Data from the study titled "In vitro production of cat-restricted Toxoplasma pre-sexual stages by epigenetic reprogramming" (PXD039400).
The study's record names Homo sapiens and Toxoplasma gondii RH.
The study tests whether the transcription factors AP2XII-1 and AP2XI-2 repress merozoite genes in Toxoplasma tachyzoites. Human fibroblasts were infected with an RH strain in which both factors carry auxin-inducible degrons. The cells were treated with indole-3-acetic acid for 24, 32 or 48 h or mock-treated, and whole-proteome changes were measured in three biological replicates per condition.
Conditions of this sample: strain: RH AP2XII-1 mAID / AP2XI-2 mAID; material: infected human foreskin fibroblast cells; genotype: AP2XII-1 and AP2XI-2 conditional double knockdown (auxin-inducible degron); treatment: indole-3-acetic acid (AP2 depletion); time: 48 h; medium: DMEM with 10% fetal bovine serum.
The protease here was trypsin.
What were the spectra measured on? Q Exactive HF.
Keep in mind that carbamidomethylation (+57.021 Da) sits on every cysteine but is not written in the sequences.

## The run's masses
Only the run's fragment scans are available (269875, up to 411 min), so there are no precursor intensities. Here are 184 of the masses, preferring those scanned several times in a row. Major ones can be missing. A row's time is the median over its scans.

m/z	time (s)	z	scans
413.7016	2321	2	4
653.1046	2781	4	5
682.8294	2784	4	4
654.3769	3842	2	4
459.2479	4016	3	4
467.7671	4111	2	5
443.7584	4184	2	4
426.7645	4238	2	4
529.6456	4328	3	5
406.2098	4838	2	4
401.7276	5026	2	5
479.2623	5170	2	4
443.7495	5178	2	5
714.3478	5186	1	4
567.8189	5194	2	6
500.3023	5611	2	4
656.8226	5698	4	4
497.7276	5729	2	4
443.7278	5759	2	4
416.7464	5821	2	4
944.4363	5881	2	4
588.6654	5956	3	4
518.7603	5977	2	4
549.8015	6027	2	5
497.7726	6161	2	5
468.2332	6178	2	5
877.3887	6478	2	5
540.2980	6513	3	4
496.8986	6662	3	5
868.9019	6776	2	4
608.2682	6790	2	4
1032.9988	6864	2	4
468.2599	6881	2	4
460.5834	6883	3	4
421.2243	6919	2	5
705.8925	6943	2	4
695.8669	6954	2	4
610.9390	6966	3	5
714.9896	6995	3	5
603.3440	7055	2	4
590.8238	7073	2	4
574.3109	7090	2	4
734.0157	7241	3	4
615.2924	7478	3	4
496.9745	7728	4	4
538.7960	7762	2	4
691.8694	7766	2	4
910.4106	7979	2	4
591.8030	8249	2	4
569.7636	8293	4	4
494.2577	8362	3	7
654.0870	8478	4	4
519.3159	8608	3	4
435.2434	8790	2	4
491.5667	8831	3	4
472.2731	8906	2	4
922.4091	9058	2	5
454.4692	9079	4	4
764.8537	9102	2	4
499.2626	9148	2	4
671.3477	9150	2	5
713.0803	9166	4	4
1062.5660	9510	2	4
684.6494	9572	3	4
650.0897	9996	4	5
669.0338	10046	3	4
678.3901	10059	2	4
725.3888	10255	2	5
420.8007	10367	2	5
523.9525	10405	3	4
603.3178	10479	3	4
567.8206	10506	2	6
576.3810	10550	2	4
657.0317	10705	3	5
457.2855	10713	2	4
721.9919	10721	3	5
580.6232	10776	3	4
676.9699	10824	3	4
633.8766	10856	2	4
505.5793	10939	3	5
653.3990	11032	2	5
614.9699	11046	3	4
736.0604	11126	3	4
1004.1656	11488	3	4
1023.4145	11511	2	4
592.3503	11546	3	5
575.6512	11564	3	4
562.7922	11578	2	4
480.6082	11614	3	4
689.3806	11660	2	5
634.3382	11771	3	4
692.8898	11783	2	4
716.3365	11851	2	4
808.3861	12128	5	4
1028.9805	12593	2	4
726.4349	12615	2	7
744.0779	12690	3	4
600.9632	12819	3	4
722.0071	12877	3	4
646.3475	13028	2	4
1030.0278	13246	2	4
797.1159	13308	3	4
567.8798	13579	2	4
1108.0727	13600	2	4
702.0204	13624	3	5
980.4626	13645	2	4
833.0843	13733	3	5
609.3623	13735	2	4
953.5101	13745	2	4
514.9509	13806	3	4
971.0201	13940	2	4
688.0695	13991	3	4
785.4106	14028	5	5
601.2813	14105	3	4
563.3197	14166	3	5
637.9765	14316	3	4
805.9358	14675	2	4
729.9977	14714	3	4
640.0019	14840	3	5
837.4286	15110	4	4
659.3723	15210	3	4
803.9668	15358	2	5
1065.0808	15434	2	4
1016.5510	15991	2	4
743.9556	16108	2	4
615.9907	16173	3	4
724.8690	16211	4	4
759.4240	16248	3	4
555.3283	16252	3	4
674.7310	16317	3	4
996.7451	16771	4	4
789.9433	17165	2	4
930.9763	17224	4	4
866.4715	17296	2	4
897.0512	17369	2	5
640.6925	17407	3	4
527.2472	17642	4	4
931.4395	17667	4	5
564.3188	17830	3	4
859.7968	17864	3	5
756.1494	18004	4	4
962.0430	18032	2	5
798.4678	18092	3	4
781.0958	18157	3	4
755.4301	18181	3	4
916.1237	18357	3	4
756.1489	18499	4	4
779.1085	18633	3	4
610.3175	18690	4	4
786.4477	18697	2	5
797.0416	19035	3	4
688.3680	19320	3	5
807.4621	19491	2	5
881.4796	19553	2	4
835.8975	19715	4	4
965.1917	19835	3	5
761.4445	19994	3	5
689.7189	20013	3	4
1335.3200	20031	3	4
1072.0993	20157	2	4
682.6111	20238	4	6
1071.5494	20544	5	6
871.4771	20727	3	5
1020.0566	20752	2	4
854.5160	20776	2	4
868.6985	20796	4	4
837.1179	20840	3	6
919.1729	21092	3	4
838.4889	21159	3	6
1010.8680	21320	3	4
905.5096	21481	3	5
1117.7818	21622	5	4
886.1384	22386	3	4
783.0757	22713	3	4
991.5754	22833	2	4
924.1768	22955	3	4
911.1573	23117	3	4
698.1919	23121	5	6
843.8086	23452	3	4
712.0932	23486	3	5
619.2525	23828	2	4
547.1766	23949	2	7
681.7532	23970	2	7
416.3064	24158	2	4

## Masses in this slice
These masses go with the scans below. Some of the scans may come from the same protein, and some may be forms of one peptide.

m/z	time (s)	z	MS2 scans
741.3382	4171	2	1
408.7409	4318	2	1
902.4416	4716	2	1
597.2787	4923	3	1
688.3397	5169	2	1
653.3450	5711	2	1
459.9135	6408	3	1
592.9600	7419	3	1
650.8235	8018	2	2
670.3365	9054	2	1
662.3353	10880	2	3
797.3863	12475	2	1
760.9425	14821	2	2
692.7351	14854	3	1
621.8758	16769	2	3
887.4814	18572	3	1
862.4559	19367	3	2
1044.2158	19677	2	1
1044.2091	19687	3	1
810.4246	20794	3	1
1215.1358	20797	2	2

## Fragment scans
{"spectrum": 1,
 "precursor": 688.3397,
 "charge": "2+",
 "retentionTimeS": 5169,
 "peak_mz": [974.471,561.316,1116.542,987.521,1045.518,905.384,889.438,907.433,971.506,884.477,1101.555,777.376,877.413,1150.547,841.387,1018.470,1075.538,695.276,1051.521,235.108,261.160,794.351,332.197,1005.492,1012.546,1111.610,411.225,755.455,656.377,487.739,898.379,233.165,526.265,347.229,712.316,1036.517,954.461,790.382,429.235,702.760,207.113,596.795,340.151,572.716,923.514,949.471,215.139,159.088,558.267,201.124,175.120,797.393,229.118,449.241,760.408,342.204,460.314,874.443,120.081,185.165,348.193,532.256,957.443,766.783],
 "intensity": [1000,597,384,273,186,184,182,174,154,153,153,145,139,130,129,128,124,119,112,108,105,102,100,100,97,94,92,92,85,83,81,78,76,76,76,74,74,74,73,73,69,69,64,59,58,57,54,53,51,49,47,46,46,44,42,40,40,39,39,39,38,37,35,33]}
Proposed sequence: LFPLQDEEADAK, probability 0.90
Protein: KH domain-containing protein (BN1205_039260, A0A0F7UP64, Toxoplasma gondii)
Ions assigned: y(8) at 905.384; y(9) +L at 1018.470; y(10)++ +P at 558.267; b(2) +LF at 261.160; y(2)-NH3 at 201.124; b(8)-H2O at 954.461; a(2) at 233.165; F immonium at 120.081

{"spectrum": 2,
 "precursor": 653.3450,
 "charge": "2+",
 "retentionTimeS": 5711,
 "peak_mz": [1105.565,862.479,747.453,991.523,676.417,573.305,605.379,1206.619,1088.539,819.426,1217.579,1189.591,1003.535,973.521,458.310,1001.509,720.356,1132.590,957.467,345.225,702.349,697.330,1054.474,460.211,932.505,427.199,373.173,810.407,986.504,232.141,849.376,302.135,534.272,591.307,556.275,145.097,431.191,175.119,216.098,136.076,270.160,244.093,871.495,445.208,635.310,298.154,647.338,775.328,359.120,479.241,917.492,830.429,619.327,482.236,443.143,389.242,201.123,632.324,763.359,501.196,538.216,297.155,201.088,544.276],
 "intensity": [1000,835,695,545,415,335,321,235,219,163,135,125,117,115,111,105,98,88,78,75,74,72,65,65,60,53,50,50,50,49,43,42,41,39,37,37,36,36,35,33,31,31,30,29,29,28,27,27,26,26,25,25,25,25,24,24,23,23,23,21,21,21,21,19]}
Proposed sequence: VTNEDAAFIIGR, probability 0.99
Protein: KH domain-containing protein (BN1205_039260, A0A0F7UP64, Toxoplasma gondii)
Ions assigned: y(1) +R at 175.119; y(2) +G at 232.141; y(3) +I at 345.225; y(4) +I at 458.310; y(5) +F at 605.379; y(6) +A at 676.417; y(7) +A at 747.453; y(8) +D at 862.479; y(9) +E at 991.523; y(10) +N at 1105.565; y(11) +T at 1206.619; b(2) +VT at 201.123; y(9)-H2O at 973.521; y(10)-NH3 at 1088.539; y(10)-H2O++ at 544.276; y(11)-NH3 at 1189.591; b(3)-H2O at 297.155; internal-TN at 216.098; internal-NE at 244.093; internal-NED at 359.120

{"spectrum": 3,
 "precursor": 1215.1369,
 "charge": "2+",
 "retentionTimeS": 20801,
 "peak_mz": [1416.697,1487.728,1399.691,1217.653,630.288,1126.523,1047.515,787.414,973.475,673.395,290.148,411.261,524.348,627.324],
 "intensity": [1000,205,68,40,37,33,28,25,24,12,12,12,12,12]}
Proposed sequence: AAFEPSLLLAPPFGAGLFPGADDR, probability 0.60
Protein: KH domain-containing protein (BN1205_039260, A0A0F7UP64, Toxoplasma gondii), if the peptide is right
Ions assigned: y(6) at 630.288; y(14) at 1416.697; y(15) +A at 1487.728; b(3) +AAF at 290.148; y(14)-NH3 at 1399.691; internal-PSLL at 411.261; internal-PSLLL at 524.348

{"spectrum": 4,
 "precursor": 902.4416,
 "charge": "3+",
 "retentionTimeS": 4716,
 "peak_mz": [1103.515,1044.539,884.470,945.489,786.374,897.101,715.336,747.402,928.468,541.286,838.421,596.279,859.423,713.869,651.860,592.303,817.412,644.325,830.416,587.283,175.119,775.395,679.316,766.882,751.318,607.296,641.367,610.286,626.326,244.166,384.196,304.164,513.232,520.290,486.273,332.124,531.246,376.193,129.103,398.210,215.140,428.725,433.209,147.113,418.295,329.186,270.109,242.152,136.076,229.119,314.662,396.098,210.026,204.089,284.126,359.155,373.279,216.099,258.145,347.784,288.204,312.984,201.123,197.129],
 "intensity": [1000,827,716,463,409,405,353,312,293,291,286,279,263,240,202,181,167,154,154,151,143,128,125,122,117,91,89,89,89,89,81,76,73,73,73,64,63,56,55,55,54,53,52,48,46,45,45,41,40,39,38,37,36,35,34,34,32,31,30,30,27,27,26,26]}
Proposed sequence: RRGEEGAVLAGSFGGSAGPYAGAGPEER, probability 0.90
Protein: KH domain-containing protein (BN1205_039260, A0A0F7UP64, Toxoplasma gondii)
Ions assigned: y(1) +R at 175.119; y(2) +E at 304.164; y(3) +E at 433.209; y(5) +GP at 587.283; y(7) +GA at 715.336; y(8) +A at 786.374; y(11) +GPY at 1103.515; b(5)++ at 314.662; b(10)++ at 520.290; b(12)++ +GS at 592.303; b(18)++ at 830.416; y(4)-NH3 at 513.232; y(15)-H2O++ at 679.316; b(8)-NH3 at 838.421; b(15)-H2O++ at 713.869; internal-AGS at 216.099; internal-LAG at 242.152; internal-GPE at 284.126; internal-LAGS at 329.186; Y immonium at 136.076

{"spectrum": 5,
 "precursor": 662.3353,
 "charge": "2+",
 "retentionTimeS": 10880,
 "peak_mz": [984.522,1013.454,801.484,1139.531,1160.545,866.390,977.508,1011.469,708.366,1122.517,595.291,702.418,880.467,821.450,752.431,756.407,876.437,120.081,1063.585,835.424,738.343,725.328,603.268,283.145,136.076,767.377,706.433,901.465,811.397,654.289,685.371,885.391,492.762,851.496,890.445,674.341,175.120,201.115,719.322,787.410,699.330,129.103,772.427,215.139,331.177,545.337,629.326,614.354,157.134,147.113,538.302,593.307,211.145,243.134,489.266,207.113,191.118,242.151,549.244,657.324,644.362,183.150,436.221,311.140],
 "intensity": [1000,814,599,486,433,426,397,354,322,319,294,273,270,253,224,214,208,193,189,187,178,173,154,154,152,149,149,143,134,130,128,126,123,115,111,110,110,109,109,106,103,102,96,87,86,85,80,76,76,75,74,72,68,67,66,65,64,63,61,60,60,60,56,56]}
Proposed sequence: MEELLIFGSER, probability 0.90
Protein: KH domain-containing protein (BN1205_039260, A0A0F7UP64, Toxoplasma gondii)
Ions assigned: y(1) +R at 175.120; y(5) at 595.291; y(6) +I at 708.366; y(7) +L at 821.450; y(9) +EL at 1063.585; b(7) at 876.437; F immonium at 120.081

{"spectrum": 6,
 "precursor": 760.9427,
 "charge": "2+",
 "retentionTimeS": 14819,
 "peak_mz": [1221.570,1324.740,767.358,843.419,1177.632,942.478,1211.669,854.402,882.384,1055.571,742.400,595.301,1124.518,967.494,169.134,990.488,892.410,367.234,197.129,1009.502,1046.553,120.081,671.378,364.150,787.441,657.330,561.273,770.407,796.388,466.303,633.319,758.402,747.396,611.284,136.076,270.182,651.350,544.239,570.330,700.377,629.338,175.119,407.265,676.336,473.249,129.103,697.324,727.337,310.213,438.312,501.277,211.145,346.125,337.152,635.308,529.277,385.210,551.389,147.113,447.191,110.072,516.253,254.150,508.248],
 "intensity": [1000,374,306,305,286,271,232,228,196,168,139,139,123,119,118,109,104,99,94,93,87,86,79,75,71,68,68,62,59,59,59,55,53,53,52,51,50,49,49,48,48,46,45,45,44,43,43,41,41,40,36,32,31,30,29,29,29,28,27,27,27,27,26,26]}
Proposed sequence: PVLGVLVGDTYFIK, probability 0.99
Protein: KH domain-containing protein (BN1205_039260, A0A0F7UP64, Toxoplasma gondii)
Ions assigned: y(1) +K at 147.113; y(3) +FI at 407.265; y(4) +Y at 570.330; y(5) +T at 671.378; y(7) +GD at 843.419; y(9) +LV at 1055.571; y(11) +GV at 1211.669; b(2) +PV at 197.129; b(3) +L at 310.213; b(4) +G at 367.234; b(5) +V at 466.303; y(1)-H2O at 129.103; a(2) at 169.134; internal-VLG at 270.182; internal-LVGD at 385.210; F immonium at 120.081; Y immonium at 136.076

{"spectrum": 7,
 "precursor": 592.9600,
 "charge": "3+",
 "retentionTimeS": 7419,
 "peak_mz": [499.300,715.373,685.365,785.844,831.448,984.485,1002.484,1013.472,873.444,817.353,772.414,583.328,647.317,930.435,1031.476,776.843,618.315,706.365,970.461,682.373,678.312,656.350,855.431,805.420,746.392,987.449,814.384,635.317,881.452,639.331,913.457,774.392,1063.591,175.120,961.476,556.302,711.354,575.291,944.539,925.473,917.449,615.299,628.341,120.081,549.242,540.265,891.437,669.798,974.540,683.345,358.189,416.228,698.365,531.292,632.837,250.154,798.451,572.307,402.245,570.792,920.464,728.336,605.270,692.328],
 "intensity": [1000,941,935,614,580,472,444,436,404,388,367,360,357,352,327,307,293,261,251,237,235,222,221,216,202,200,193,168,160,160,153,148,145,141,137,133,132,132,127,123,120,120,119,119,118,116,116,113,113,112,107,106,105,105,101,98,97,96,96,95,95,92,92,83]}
Proposed sequence: DGEFRPDLTVM[Oxidation]DIPR, probability 0.90
Protein: KH domain-containing protein (BN1205_039260, A0A0F7UP64, Toxoplasma gondii)
Ions assigned: y(1) +R at 175.120; y(5) at 647.317; y(6) +V at 746.392; b(5) at 605.270; b(7) +PD at 817.353; b(8) +L at 930.435; b(9) +T at 1031.476; y(11)-NH3++ at 656.350; b(9)-H2O at 1013.472; F immonium at 120.081

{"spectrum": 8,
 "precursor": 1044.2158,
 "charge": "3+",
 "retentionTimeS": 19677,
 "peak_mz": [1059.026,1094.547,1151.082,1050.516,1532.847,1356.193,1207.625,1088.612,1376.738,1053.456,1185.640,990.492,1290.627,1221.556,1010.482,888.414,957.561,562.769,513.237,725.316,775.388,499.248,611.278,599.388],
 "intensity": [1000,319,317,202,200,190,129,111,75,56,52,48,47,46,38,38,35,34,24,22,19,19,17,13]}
Proposed sequence: AAFEPSLLLAPPFGAGLFPGADDRVEATGSR at M+1, probability 0.60
Protein: KH domain-containing protein (BN1205_039260, A0A0F7UP64, Toxoplasma gondii), if the peptide is right
Ions assigned: y(9) at 990.492; y(20)++ at 1010.482; y(21)++ +P at 1059.026; y(22)++ +A at 1094.547; y(23)++ +L at 1151.082; y(24)++ +L at 1207.625; y(27)++ +PSL at 1356.193; y(21)-NH3++ at 1050.516

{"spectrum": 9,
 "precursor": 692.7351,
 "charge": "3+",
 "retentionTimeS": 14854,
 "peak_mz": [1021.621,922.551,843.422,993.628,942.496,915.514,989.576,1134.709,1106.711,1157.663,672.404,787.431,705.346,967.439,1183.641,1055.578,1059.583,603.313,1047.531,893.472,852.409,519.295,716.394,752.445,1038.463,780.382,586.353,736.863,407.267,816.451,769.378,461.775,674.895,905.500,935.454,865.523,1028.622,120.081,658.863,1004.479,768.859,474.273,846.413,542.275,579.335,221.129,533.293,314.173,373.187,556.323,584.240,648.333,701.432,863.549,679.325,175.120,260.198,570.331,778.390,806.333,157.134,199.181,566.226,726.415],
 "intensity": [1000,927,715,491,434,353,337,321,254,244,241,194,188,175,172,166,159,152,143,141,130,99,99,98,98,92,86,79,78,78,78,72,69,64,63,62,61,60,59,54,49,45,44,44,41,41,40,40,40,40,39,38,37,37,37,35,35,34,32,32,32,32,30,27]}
Against scan 6, this peptide measures about 555.31 Da heavier. Recurring here: that scan's y(3), y(4), y(7) and y(9). Moved by the same mass: scan 6's b(2) to 752.445 (b(7) here), b(3) to 865.523 (b(8) here), b(4) to 922.551 (b(9) here), b(5) to 1021.621 (b(10) here).
Proposed sequence: SALQRPVLGVLVGDTYFIK, probability 0.99
Protein: KH domain-containing protein (BN1205_039260, A0A0F7UP64, Toxoplasma gondii)
Ions assigned: y(2) +IK at 260.198; y(3) +F at 407.267; y(4) +Y at 570.331; y(7) +GDT at 843.422; y(8) +V at 942.496; y(9) +L at 1055.578; b(5) at 556.323; b(7) +PV at 752.445; b(8) +L at 865.523; b(9) +G at 922.551; b(9)++ at 461.775; b(10) +V at 1021.621; b(11) +L at 1134.709; y(6)-NH3 at 769.378; a(10) at 993.628; a(11) at 1106.711; F immonium at 120.081

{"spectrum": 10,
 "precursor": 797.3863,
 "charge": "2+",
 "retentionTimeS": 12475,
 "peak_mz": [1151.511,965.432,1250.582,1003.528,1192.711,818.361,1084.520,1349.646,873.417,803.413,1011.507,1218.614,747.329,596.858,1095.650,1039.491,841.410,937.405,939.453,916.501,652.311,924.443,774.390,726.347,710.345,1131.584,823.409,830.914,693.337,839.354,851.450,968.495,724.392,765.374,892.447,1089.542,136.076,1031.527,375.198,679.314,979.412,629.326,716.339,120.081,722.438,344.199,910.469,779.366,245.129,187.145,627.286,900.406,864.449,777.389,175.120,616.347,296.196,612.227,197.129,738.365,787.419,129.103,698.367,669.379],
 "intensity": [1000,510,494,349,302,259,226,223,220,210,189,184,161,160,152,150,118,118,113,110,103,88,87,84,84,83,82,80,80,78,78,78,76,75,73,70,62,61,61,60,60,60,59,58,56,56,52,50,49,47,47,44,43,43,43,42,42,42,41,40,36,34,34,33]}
Proposed sequence: FPVVWFAGAEDAER, probability 0.90
Protein: GTP-binding family protein (TGVEG_208490, B6KP56, Toxoplasma gondii)
Ions assigned: y(1) +R at 175.120; y(3) +AE at 375.198; y(7) at 747.329; y(8) +A at 818.361; y(9) +F at 965.432; y(10) +W at 1151.511; y(11) +V at 1250.582; y(12) +V at 1349.646; b(2) +FP at 245.129; b(3) +V at 344.199; internal-PVV at 296.196; F immonium at 120.081

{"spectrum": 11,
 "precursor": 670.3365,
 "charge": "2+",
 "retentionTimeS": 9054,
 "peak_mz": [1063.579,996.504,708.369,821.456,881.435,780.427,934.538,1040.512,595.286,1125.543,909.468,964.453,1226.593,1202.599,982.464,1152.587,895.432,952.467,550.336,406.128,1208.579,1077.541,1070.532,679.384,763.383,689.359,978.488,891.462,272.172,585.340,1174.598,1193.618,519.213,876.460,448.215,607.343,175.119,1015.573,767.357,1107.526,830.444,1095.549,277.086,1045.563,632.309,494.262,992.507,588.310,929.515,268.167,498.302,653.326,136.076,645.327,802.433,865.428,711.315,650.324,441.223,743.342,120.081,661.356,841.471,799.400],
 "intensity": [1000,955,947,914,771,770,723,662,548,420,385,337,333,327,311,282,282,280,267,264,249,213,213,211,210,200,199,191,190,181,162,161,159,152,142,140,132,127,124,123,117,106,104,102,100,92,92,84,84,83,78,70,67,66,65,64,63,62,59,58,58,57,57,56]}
Against scan 5, the neutral mass is about 16.00 Da heavier. Shared peaks include scan 5's y(1), y(5), y(6), y(7) and y(9).
Proposed sequence: M[Oxidation]EELLIFGSER, probability 0.99
Protein: KH domain-containing protein (BN1205_039260, A0A0F7UP64, Toxoplasma gondii)
Ions assigned: y(1) +R at 175.119; y(4) +GSE at 448.215; y(5) +F at 595.286; y(6) +I at 708.369; y(7) +L at 821.456; y(8) +L at 934.538; y(9) +E at 1063.579; b(2) +M[Oxidation]E at 277.086; b(3) +E at 406.128; b(4) +L at 519.213; y(9)-H2O at 1045.563; F immonium at 120.081

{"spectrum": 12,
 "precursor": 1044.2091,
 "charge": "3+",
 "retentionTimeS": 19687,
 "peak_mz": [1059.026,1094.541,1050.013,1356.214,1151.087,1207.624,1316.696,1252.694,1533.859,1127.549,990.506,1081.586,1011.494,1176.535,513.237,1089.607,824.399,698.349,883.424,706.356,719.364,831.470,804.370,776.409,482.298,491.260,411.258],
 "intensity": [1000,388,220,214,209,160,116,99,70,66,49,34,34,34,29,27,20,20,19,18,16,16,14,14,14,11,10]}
Proposed sequence: AAFEPSLLLAPPFGAGLFPGADDRVEATGSR at M+1, probability 0.90
Protein: KH domain-containing protein (BN1205_039260, A0A0F7UP64, Toxoplasma gondii)
Ions assigned: y(5) at 491.260; y(7) +VE at 719.364; y(9) +DR at 990.506; y(16)++ at 824.399; y(21)++ at 1059.026; y(22)++ +A at 1094.541; y(23)++ +L at 1151.087; y(24)++ +L at 1207.624; y(27)++ +PSL at 1356.214; y(21)-H2O++ at 1050.013; b(7)-H2O at 698.349; internal-PSLL at 411.258

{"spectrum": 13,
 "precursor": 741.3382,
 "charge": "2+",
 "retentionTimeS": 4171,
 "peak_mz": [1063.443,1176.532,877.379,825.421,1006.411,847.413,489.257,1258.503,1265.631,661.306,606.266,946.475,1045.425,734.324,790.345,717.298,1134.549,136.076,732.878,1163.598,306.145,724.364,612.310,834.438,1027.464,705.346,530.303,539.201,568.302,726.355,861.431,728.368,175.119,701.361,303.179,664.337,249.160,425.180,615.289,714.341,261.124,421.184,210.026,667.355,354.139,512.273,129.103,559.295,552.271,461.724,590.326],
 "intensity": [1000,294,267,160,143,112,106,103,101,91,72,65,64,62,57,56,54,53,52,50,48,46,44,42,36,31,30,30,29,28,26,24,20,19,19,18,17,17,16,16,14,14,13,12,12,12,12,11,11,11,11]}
Proposed sequence: AAYLGESEGDWAGR, probability 0.99
Protein: KH domain-containing protein (BN1205_039260, A0A0F7UP64, Toxoplasma gondii)
Ions assigned: y(1) +R at 175.119; y(3) +AG at 303.179; y(4) +W at 489.257; y(6) +GD at 661.306; y(7) +E at 790.345; y(8) +S at 877.379; y(9) +E at 1006.411; y(10) +G at 1063.443; y(11) +L at 1176.532; b(3) +AAY at 306.145; y(10)-H2O at 1045.425; Y immonium at 136.076

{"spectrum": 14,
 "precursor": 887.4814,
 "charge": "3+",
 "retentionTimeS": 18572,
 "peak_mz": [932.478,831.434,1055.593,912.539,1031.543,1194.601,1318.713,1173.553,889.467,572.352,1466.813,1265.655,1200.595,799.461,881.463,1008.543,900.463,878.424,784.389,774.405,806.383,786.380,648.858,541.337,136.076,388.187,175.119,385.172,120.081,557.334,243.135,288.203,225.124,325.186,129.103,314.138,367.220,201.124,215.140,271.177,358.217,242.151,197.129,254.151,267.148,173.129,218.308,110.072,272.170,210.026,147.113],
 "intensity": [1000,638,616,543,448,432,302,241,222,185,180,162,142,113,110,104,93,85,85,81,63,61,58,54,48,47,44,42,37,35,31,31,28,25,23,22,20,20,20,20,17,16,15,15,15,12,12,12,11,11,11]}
Proposed sequence: KDLTVLEIPSEAVAYVTGSN[Deamidated]GQVLR, probability 0.95
Protein: KH domain-containing protein (BN1205_039260, A0A0F7UP64, Toxoplasma gondii)
Ions assigned: y(1) +R at 175.119; y(2) +L at 288.203; y(5) +GQV at 572.352; y(7) +SN[Deamidated] at 774.405; y(8) +G at 831.434; y(9) +T at 932.478; y(10) +V at 1031.543; y(11) +Y at 1194.601; y(12) +A at 1265.655; b(5) at 557.334; b(7) +LE at 799.461; b(8) +I at 912.539; b(12)++ at 648.858; b(14) +VA at 1466.813; y(2)-NH3 at 271.177; precursor-H2O+++ at 881.463; internal-TV-CO at 173.129; internal-LT-H2O at 197.129; internal-TV at 201.124; internal-LT at 215.140; internal-LE-H2O at 225.124; internal-AVA at 242.151; internal-LE at 243.135; internal-PSEA at 385.172; Y immonium at 136.076

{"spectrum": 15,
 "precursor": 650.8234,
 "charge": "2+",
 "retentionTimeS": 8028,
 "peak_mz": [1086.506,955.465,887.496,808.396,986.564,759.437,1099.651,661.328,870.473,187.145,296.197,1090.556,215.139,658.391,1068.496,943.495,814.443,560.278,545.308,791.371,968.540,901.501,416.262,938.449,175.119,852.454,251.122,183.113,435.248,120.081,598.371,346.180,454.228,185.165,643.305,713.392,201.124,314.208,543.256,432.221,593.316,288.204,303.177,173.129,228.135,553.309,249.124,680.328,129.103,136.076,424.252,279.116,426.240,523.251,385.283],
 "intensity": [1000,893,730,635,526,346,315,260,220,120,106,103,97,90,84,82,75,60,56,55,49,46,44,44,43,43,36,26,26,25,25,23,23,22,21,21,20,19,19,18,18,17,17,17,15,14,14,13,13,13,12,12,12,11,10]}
Proposed sequence: TLMFFTQQER, probability 0.99
Protein: KH domain-containing protein (BN1205_039260, A0A0F7UP64, Toxoplasma gondii)
Ions assigned: y(1) +R at 175.119; y(3) +QE at 432.221; y(4) +Q at 560.278; y(5) +T at 661.328; y(6) +F at 808.396; y(7) +F at 955.465; y(8) +M at 1086.506; b(2) +TL at 215.139; b(3) +M at 346.180; y(4)-NH3 at 543.256; y(6)-NH3 at 791.371; y(8)-H2O at 1068.496; a(2) at 187.145; internal-FT at 249.124; internal-MF-CO at 251.122; internal-MF at 279.116; F immonium at 120.081

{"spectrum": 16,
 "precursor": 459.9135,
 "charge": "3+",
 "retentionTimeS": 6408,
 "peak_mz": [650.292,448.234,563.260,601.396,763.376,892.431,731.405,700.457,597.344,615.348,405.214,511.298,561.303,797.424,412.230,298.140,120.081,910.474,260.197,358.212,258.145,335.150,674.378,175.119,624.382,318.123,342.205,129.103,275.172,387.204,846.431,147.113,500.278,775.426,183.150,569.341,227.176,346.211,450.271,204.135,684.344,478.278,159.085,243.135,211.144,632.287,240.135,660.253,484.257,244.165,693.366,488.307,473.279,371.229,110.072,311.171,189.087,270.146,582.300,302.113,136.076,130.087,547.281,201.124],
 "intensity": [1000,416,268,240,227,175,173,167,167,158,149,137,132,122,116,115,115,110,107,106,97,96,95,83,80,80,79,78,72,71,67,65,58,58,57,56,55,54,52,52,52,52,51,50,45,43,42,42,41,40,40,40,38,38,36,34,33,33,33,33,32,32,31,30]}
Proposed sequence: EKPIFLSDICR, probability 0.99
Protein: KH domain-containing protein (BN1205_039260, A0A0F7UP64, Toxoplasma gondii)
Ions assigned: y(1) +R at 175.119; y(2) +C at 335.150; y(3) +I at 448.234; y(4) +D at 563.260; y(5) +S at 650.292; y(6) +L at 763.376; b(2) +EK at 258.145; b(5) +PIF at 615.348; y(2)-NH3 at 318.123; y(5)-H2O at 632.287; y(7)-H2O at 892.431; b(2)-H2O at 240.135; b(4)-H2O at 450.271; b(5)-H2O at 597.344; internal-PI-CO at 183.150; internal-LS at 201.124; internal-PI at 211.144; internal-PIF at 358.212; F immonium at 120.081

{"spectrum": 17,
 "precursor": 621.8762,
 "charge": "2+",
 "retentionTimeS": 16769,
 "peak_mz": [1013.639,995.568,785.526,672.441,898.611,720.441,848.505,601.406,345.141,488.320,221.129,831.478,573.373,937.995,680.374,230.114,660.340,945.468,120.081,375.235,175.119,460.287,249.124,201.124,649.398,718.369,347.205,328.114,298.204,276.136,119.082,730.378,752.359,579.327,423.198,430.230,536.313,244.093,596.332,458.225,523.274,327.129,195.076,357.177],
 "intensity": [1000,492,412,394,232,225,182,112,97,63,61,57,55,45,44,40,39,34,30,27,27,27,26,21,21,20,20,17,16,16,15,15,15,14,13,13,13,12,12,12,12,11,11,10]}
Proposed sequence: TQDLLALLSLR, probability 0.99
Protein: GTP-binding family protein (TGVEG_208490, B6KP56, Toxoplasma gondii)
Ions assigned: y(1) +R at 175.119; y(3) +SL at 375.235; y(4) +L at 488.320; y(5) +L at 601.406; y(6) +A at 672.441; y(7) +L at 785.526; y(8) +L at 898.611; y(9) +D at 1013.639; b(2) +TQ at 230.114; b(3) +D at 345.141; b(4) +L at 458.225; b(3)-H2O at 327.129; b(3)-NH3 at 328.114; a(4) at 430.230; internal-LS at 201.124; internal-QD at 244.093; internal-QDL at 357.177
Probably co-isolated: TFFQFLLATR (2+, m/z 622.35): b(2) at 249.124; y(3) at 347.205; y(4) at 460.287; y(5) at 573.373; y(6) at 720.441; y(7) at 848.505; y(8) at 995.568

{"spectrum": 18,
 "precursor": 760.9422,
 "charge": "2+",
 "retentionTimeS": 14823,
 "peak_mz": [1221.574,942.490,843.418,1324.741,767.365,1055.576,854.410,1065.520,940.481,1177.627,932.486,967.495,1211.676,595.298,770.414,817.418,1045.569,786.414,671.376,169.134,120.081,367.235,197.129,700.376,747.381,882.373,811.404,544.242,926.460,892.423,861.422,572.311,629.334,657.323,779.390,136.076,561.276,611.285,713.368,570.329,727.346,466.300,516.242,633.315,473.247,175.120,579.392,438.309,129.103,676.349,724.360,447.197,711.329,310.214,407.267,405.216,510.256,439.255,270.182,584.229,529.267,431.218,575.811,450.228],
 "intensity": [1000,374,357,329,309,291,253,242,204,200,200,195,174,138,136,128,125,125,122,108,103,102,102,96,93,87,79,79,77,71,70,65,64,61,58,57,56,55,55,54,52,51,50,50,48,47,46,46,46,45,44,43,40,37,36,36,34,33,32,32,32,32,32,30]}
Same precursor as scan 6 and at about the same time. Recurring here: that scan's b(4), b(5), y(3), y(4), y(5), y(7), y(9) and y(11).
Proposed sequence: PVLGVLVGDTYFIK, probability 0.99
Protein: KH domain-containing protein (BN1205_039260, A0A0F7UP64, Toxoplasma gondii)
Ions assigned: y(3) +FIK at 407.267; y(4) +Y at 570.329; y(5) +T at 671.376; y(6) +D at 786.414; y(7) +G at 843.418; y(8) +V at 942.490; y(9) +L at 1055.576; y(11) +GV at 1211.676; y(12) +L at 1324.741; b(2) +PV at 197.129; b(3) +L at 310.214; b(4) +G at 367.235; b(5) +V at 466.300; b(6) +L at 579.392; y(1)-H2O at 129.103; a(2) at 169.134; a(5) at 438.309; internal-VLG at 270.182; F immonium at 120.081; Y immonium at 136.076

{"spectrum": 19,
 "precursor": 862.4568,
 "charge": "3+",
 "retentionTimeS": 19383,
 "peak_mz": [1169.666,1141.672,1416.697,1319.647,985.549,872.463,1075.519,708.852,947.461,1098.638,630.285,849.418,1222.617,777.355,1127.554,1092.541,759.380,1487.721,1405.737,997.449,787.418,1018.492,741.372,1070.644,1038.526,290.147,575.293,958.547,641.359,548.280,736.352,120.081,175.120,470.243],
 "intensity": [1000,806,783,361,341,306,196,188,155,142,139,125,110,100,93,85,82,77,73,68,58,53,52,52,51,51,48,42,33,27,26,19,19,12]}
Proposed sequence: RAAFEPSLLLAPPFGAGLFPGADDR, probability 0.99
Protein: KH domain-containing protein (BN1205_039260, A0A0F7UP64, Toxoplasma gondii)
Ions assigned: y(1) +R at 175.120; y(2) +D at 290.147; y(6) at 630.285; y(7) +F at 777.355; y(9) +GL at 947.461; y(10) +A at 1018.492; y(11) +G at 1075.519; y(13) +PF at 1319.647; y(14) +P at 1416.697; y(14)++ at 708.852; y(15) +A at 1487.721; b(5) at 575.293; b(7) +PS at 759.380; b(8) +L at 872.463; b(9) +L at 985.549; b(10) +L at 1098.638; b(11) +A at 1169.666; b(7)-H2O at 741.372; a(10) at 1070.644; a(11) at 1141.672; internal-PPFGA at 470.243; F immonium at 120.081

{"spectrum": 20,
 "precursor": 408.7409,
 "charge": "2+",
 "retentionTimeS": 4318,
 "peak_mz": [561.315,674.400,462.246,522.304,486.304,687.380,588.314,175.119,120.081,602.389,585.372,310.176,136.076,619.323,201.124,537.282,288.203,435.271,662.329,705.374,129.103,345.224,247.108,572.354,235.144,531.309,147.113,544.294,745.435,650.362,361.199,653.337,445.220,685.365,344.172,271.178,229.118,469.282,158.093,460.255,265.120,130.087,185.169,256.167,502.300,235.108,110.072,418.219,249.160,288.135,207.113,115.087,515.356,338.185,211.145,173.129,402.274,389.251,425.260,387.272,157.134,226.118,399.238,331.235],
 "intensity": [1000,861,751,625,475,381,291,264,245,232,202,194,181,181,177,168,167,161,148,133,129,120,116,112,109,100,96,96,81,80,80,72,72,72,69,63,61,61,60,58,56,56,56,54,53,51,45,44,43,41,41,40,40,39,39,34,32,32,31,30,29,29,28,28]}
Proposed sequence: AALVTWR, probability 0.99
Protein: KH domain-containing protein (BN1205_039260, A0A0F7UP64, Toxoplasma gondii)
Ions assigned: y(1) +R at 175.119; y(2) +W at 361.199; y(3) +T at 462.246; y(4) +V at 561.315; y(5) +L at 674.400; y(6) +A at 745.435; b(3) +AAL at 256.167; y(1)-NH3 at 158.093; y(2)-NH3 at 344.172; y(3)-NH3 at 445.220; a(2) at 115.087

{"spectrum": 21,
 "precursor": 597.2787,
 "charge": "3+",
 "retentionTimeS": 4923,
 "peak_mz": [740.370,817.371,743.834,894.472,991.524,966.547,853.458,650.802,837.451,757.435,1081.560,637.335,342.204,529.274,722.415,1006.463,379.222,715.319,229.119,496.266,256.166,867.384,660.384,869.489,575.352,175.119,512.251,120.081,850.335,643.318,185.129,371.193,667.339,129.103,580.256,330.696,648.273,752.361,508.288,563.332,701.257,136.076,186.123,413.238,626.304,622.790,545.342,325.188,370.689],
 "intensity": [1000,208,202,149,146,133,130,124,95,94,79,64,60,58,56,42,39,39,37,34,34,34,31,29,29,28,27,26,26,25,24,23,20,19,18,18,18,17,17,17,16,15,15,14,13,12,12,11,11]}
Proposed sequence: GVFGEGGYRDDEGYLR, probability 0.99
Protein: KH domain-containing protein (BN1205_039260, A0A0F7UP64, Toxoplasma gondii)
Ions assigned: y(1) +R at 175.119; y(4) +GYL at 508.288; y(5) +E at 637.335; y(6) +D at 752.361; y(7) +D at 867.384; y(8)++ +R at 512.251; y(11)++ +GGY at 650.802; y(12)++ +E at 715.319; y(13)++ +G at 743.834; y(14)++ +F at 817.371; y(8)-NH3 at 1006.463; a(2) at 129.103; F immonium at 120.081; Y immonium at 136.076

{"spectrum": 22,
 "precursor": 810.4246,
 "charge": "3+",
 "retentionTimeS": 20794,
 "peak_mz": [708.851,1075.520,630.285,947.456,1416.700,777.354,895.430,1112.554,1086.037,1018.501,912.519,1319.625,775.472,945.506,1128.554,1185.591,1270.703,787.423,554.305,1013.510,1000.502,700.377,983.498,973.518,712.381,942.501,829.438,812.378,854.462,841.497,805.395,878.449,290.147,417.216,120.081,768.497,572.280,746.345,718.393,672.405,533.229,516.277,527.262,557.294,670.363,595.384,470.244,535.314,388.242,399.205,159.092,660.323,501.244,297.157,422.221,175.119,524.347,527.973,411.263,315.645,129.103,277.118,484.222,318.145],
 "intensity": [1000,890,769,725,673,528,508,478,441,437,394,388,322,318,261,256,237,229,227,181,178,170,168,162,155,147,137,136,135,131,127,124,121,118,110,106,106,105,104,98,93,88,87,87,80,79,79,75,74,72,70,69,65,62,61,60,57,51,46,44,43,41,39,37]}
Relative to scan 19, the neutral mass is about 156.10 Da lighter. Shared peaks include that scan's y(6), y(7), y(9), y(10), y(11), y(13), y(14) and y(14)++. Moved by the same mass: scan 19's b(9) to 829.438 (b(8) here).
Proposed sequence: AAFEPSLLLAPPFGAGLFPGADDR, probability 0.90
Protein: KH domain-containing protein (BN1205_039260, A0A0F7UP64, Toxoplasma gondii)
Ions assigned: y(1) +R at 175.119; y(5) at 533.229; y(6) +P at 630.285; y(6)++ at 315.645; y(7) +F at 777.354; y(9) +GL at 947.456; y(10) +A at 1018.501; y(11) +G at 1075.520; y(13) +PF at 1319.625; y(13)++ at 660.323; y(14) +P at 1416.700; y(14)++ at 708.851; b(3) +AAF at 290.147; b(8) at 829.438; y(10)-H2O at 1000.502; y(10)-NH3++ at 501.244; internal-FE at 277.118; internal-PPFG at 399.205; internal-PSLL at 411.263; internal-PSLLL at 524.347; internal-PPFGAG at 527.262; internal-PSLLLA at 595.384; F immonium at 120.081

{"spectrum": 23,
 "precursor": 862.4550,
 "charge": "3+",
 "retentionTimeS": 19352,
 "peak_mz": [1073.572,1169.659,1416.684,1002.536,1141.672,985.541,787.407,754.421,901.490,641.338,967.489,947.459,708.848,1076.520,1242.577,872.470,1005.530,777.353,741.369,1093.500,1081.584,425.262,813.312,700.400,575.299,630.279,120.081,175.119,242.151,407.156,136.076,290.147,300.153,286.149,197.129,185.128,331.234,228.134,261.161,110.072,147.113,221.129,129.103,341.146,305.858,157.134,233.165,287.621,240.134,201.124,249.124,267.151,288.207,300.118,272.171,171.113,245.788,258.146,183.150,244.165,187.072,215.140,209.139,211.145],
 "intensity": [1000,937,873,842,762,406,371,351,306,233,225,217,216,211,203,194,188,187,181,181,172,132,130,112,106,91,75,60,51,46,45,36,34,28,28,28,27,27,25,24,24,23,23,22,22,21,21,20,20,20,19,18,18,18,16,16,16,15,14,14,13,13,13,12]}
The same precursor as scan 19. Shared peaks include that scan's b(11), y(1), y(2), y(6), y(7), y(9), y(14) and y(14)++.
Proposed sequence: RAAFEPSLLLAPPFGAGLFPGADDR, probability 0.90
Protein: KH domain-containing protein (BN1205_039260, A0A0F7UP64, Toxoplasma gondii)
Ions assigned: y(1) +R at 175.119; y(2) +D at 290.147; y(6) at 630.279; y(7) +F at 777.353; y(9) +GL at 947.459; y(14) at 1416.684; y(14)++ at 708.848; b(5) at 575.299; b(8) +PSL at 872.470; b(9) +L at 985.541; b(11) +LA at 1169.659; b(7)-H2O at 741.369; b(10)-NH3 at 1081.584; a(11) at 1141.672; internal-AGL at 242.151; internal-PGAD at 341.146; F immonium at 120.081

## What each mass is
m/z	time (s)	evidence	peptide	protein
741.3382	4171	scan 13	AAYLGESEGDWAGR	KH domain-containing protein (A0A0F7UP64)
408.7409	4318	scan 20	AALVTWR	KH domain-containing protein (A0A0F7UP64)
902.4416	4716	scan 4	RRGEEGAVLAGSFGGSAGPYAGAGPEER	KH domain-containing protein (A0A0F7UP64)
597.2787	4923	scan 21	GVFGEGGYRDDEGYLR	KH domain-containing protein (A0A0F7UP64)
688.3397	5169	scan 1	LFPLQDEEADAK	KH domain-containing protein (A0A0F7UP64)
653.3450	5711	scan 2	VTNEDAAFIIGR	KH domain-containing protein (A0A0F7UP64)
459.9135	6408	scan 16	EKPIFLSDICR	KH domain-containing protein (A0A0F7UP64)
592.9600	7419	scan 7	DGEFRPDLTVM[Oxidation]DIPR	KH domain-containing protein (A0A0F7UP64)
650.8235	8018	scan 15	TLMFFTQQER	KH domain-containing protein (A0A0F7UP64)
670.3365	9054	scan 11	M[Oxidation]EELLIFGSER	KH domain-containing protein (A0A0F7UP64)
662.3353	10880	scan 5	MEELLIFGSER	KH domain-containing protein (A0A0F7UP64)
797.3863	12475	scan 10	FPVVWFAGAEDAER	GTP-binding family protein (B6KP56)
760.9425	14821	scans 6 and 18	PVLGVLVGDTYFIK	KH domain-containing protein (A0A0F7UP64)
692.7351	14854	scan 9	SALQRPVLGVLVGDTYFIK	KH domain-containing protein (A0A0F7UP64)
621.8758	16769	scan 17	TQDLLALLSLR	GTP-binding family protein (B6KP56)
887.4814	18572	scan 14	KDLTVLEIPSEAVAYVTGSN[Deamidated]GQVLR	KH domain-containing protein (A0A0F7UP64)
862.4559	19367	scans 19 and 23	RAAFEPSLLLAPPFGAGLFPGADDR	KH domain-containing protein (A0A0F7UP64)
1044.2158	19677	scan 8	AAFEPSLLLAPPFGAGLFPGADDRVEATGSR at M+1 (uncertain)	KH domain-containing protein (A0A0F7UP64), if the peptide is right
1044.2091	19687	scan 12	AAFEPSLLLAPPFGAGLFPGADDRVEATGSR at M+1	KH domain-containing protein (A0A0F7UP64)
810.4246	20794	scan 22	AAFEPSLLLAPPFGAGLFPGADDR	KH domain-containing protein (A0A0F7UP64)
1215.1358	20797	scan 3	AAFEPSLLLAPPFGAGLFPGADDR (uncertain)	KH domain-containing protein (A0A0F7UP64), if the peptide is right

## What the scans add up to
- Scans 1, 2, 4, 5, 6, 7, 9, 11, 12, 13, 14, 15, 16, 18, 19, 20, 21, 22 and 23: 16 peptides of KH domain-containing protein (BN1205_039260, A0A0F7UP64, Toxoplasma gondii). These scans cover residues 161-191, 260-271, 276-300, 308-317, 373-383, 618-643, 646-652, 826-857, 913-928, 1011-1024 and 1331-1358 of its 1480 residues. Scans 3 and 8 may belong here too.
- Scans 10 and 17: 2 peptides of GTP-binding family protein (TGVEG_208490, B6KP56, Toxoplasma gondii). These scans cover residues 189-202 and 623-633 of its 1064 residues.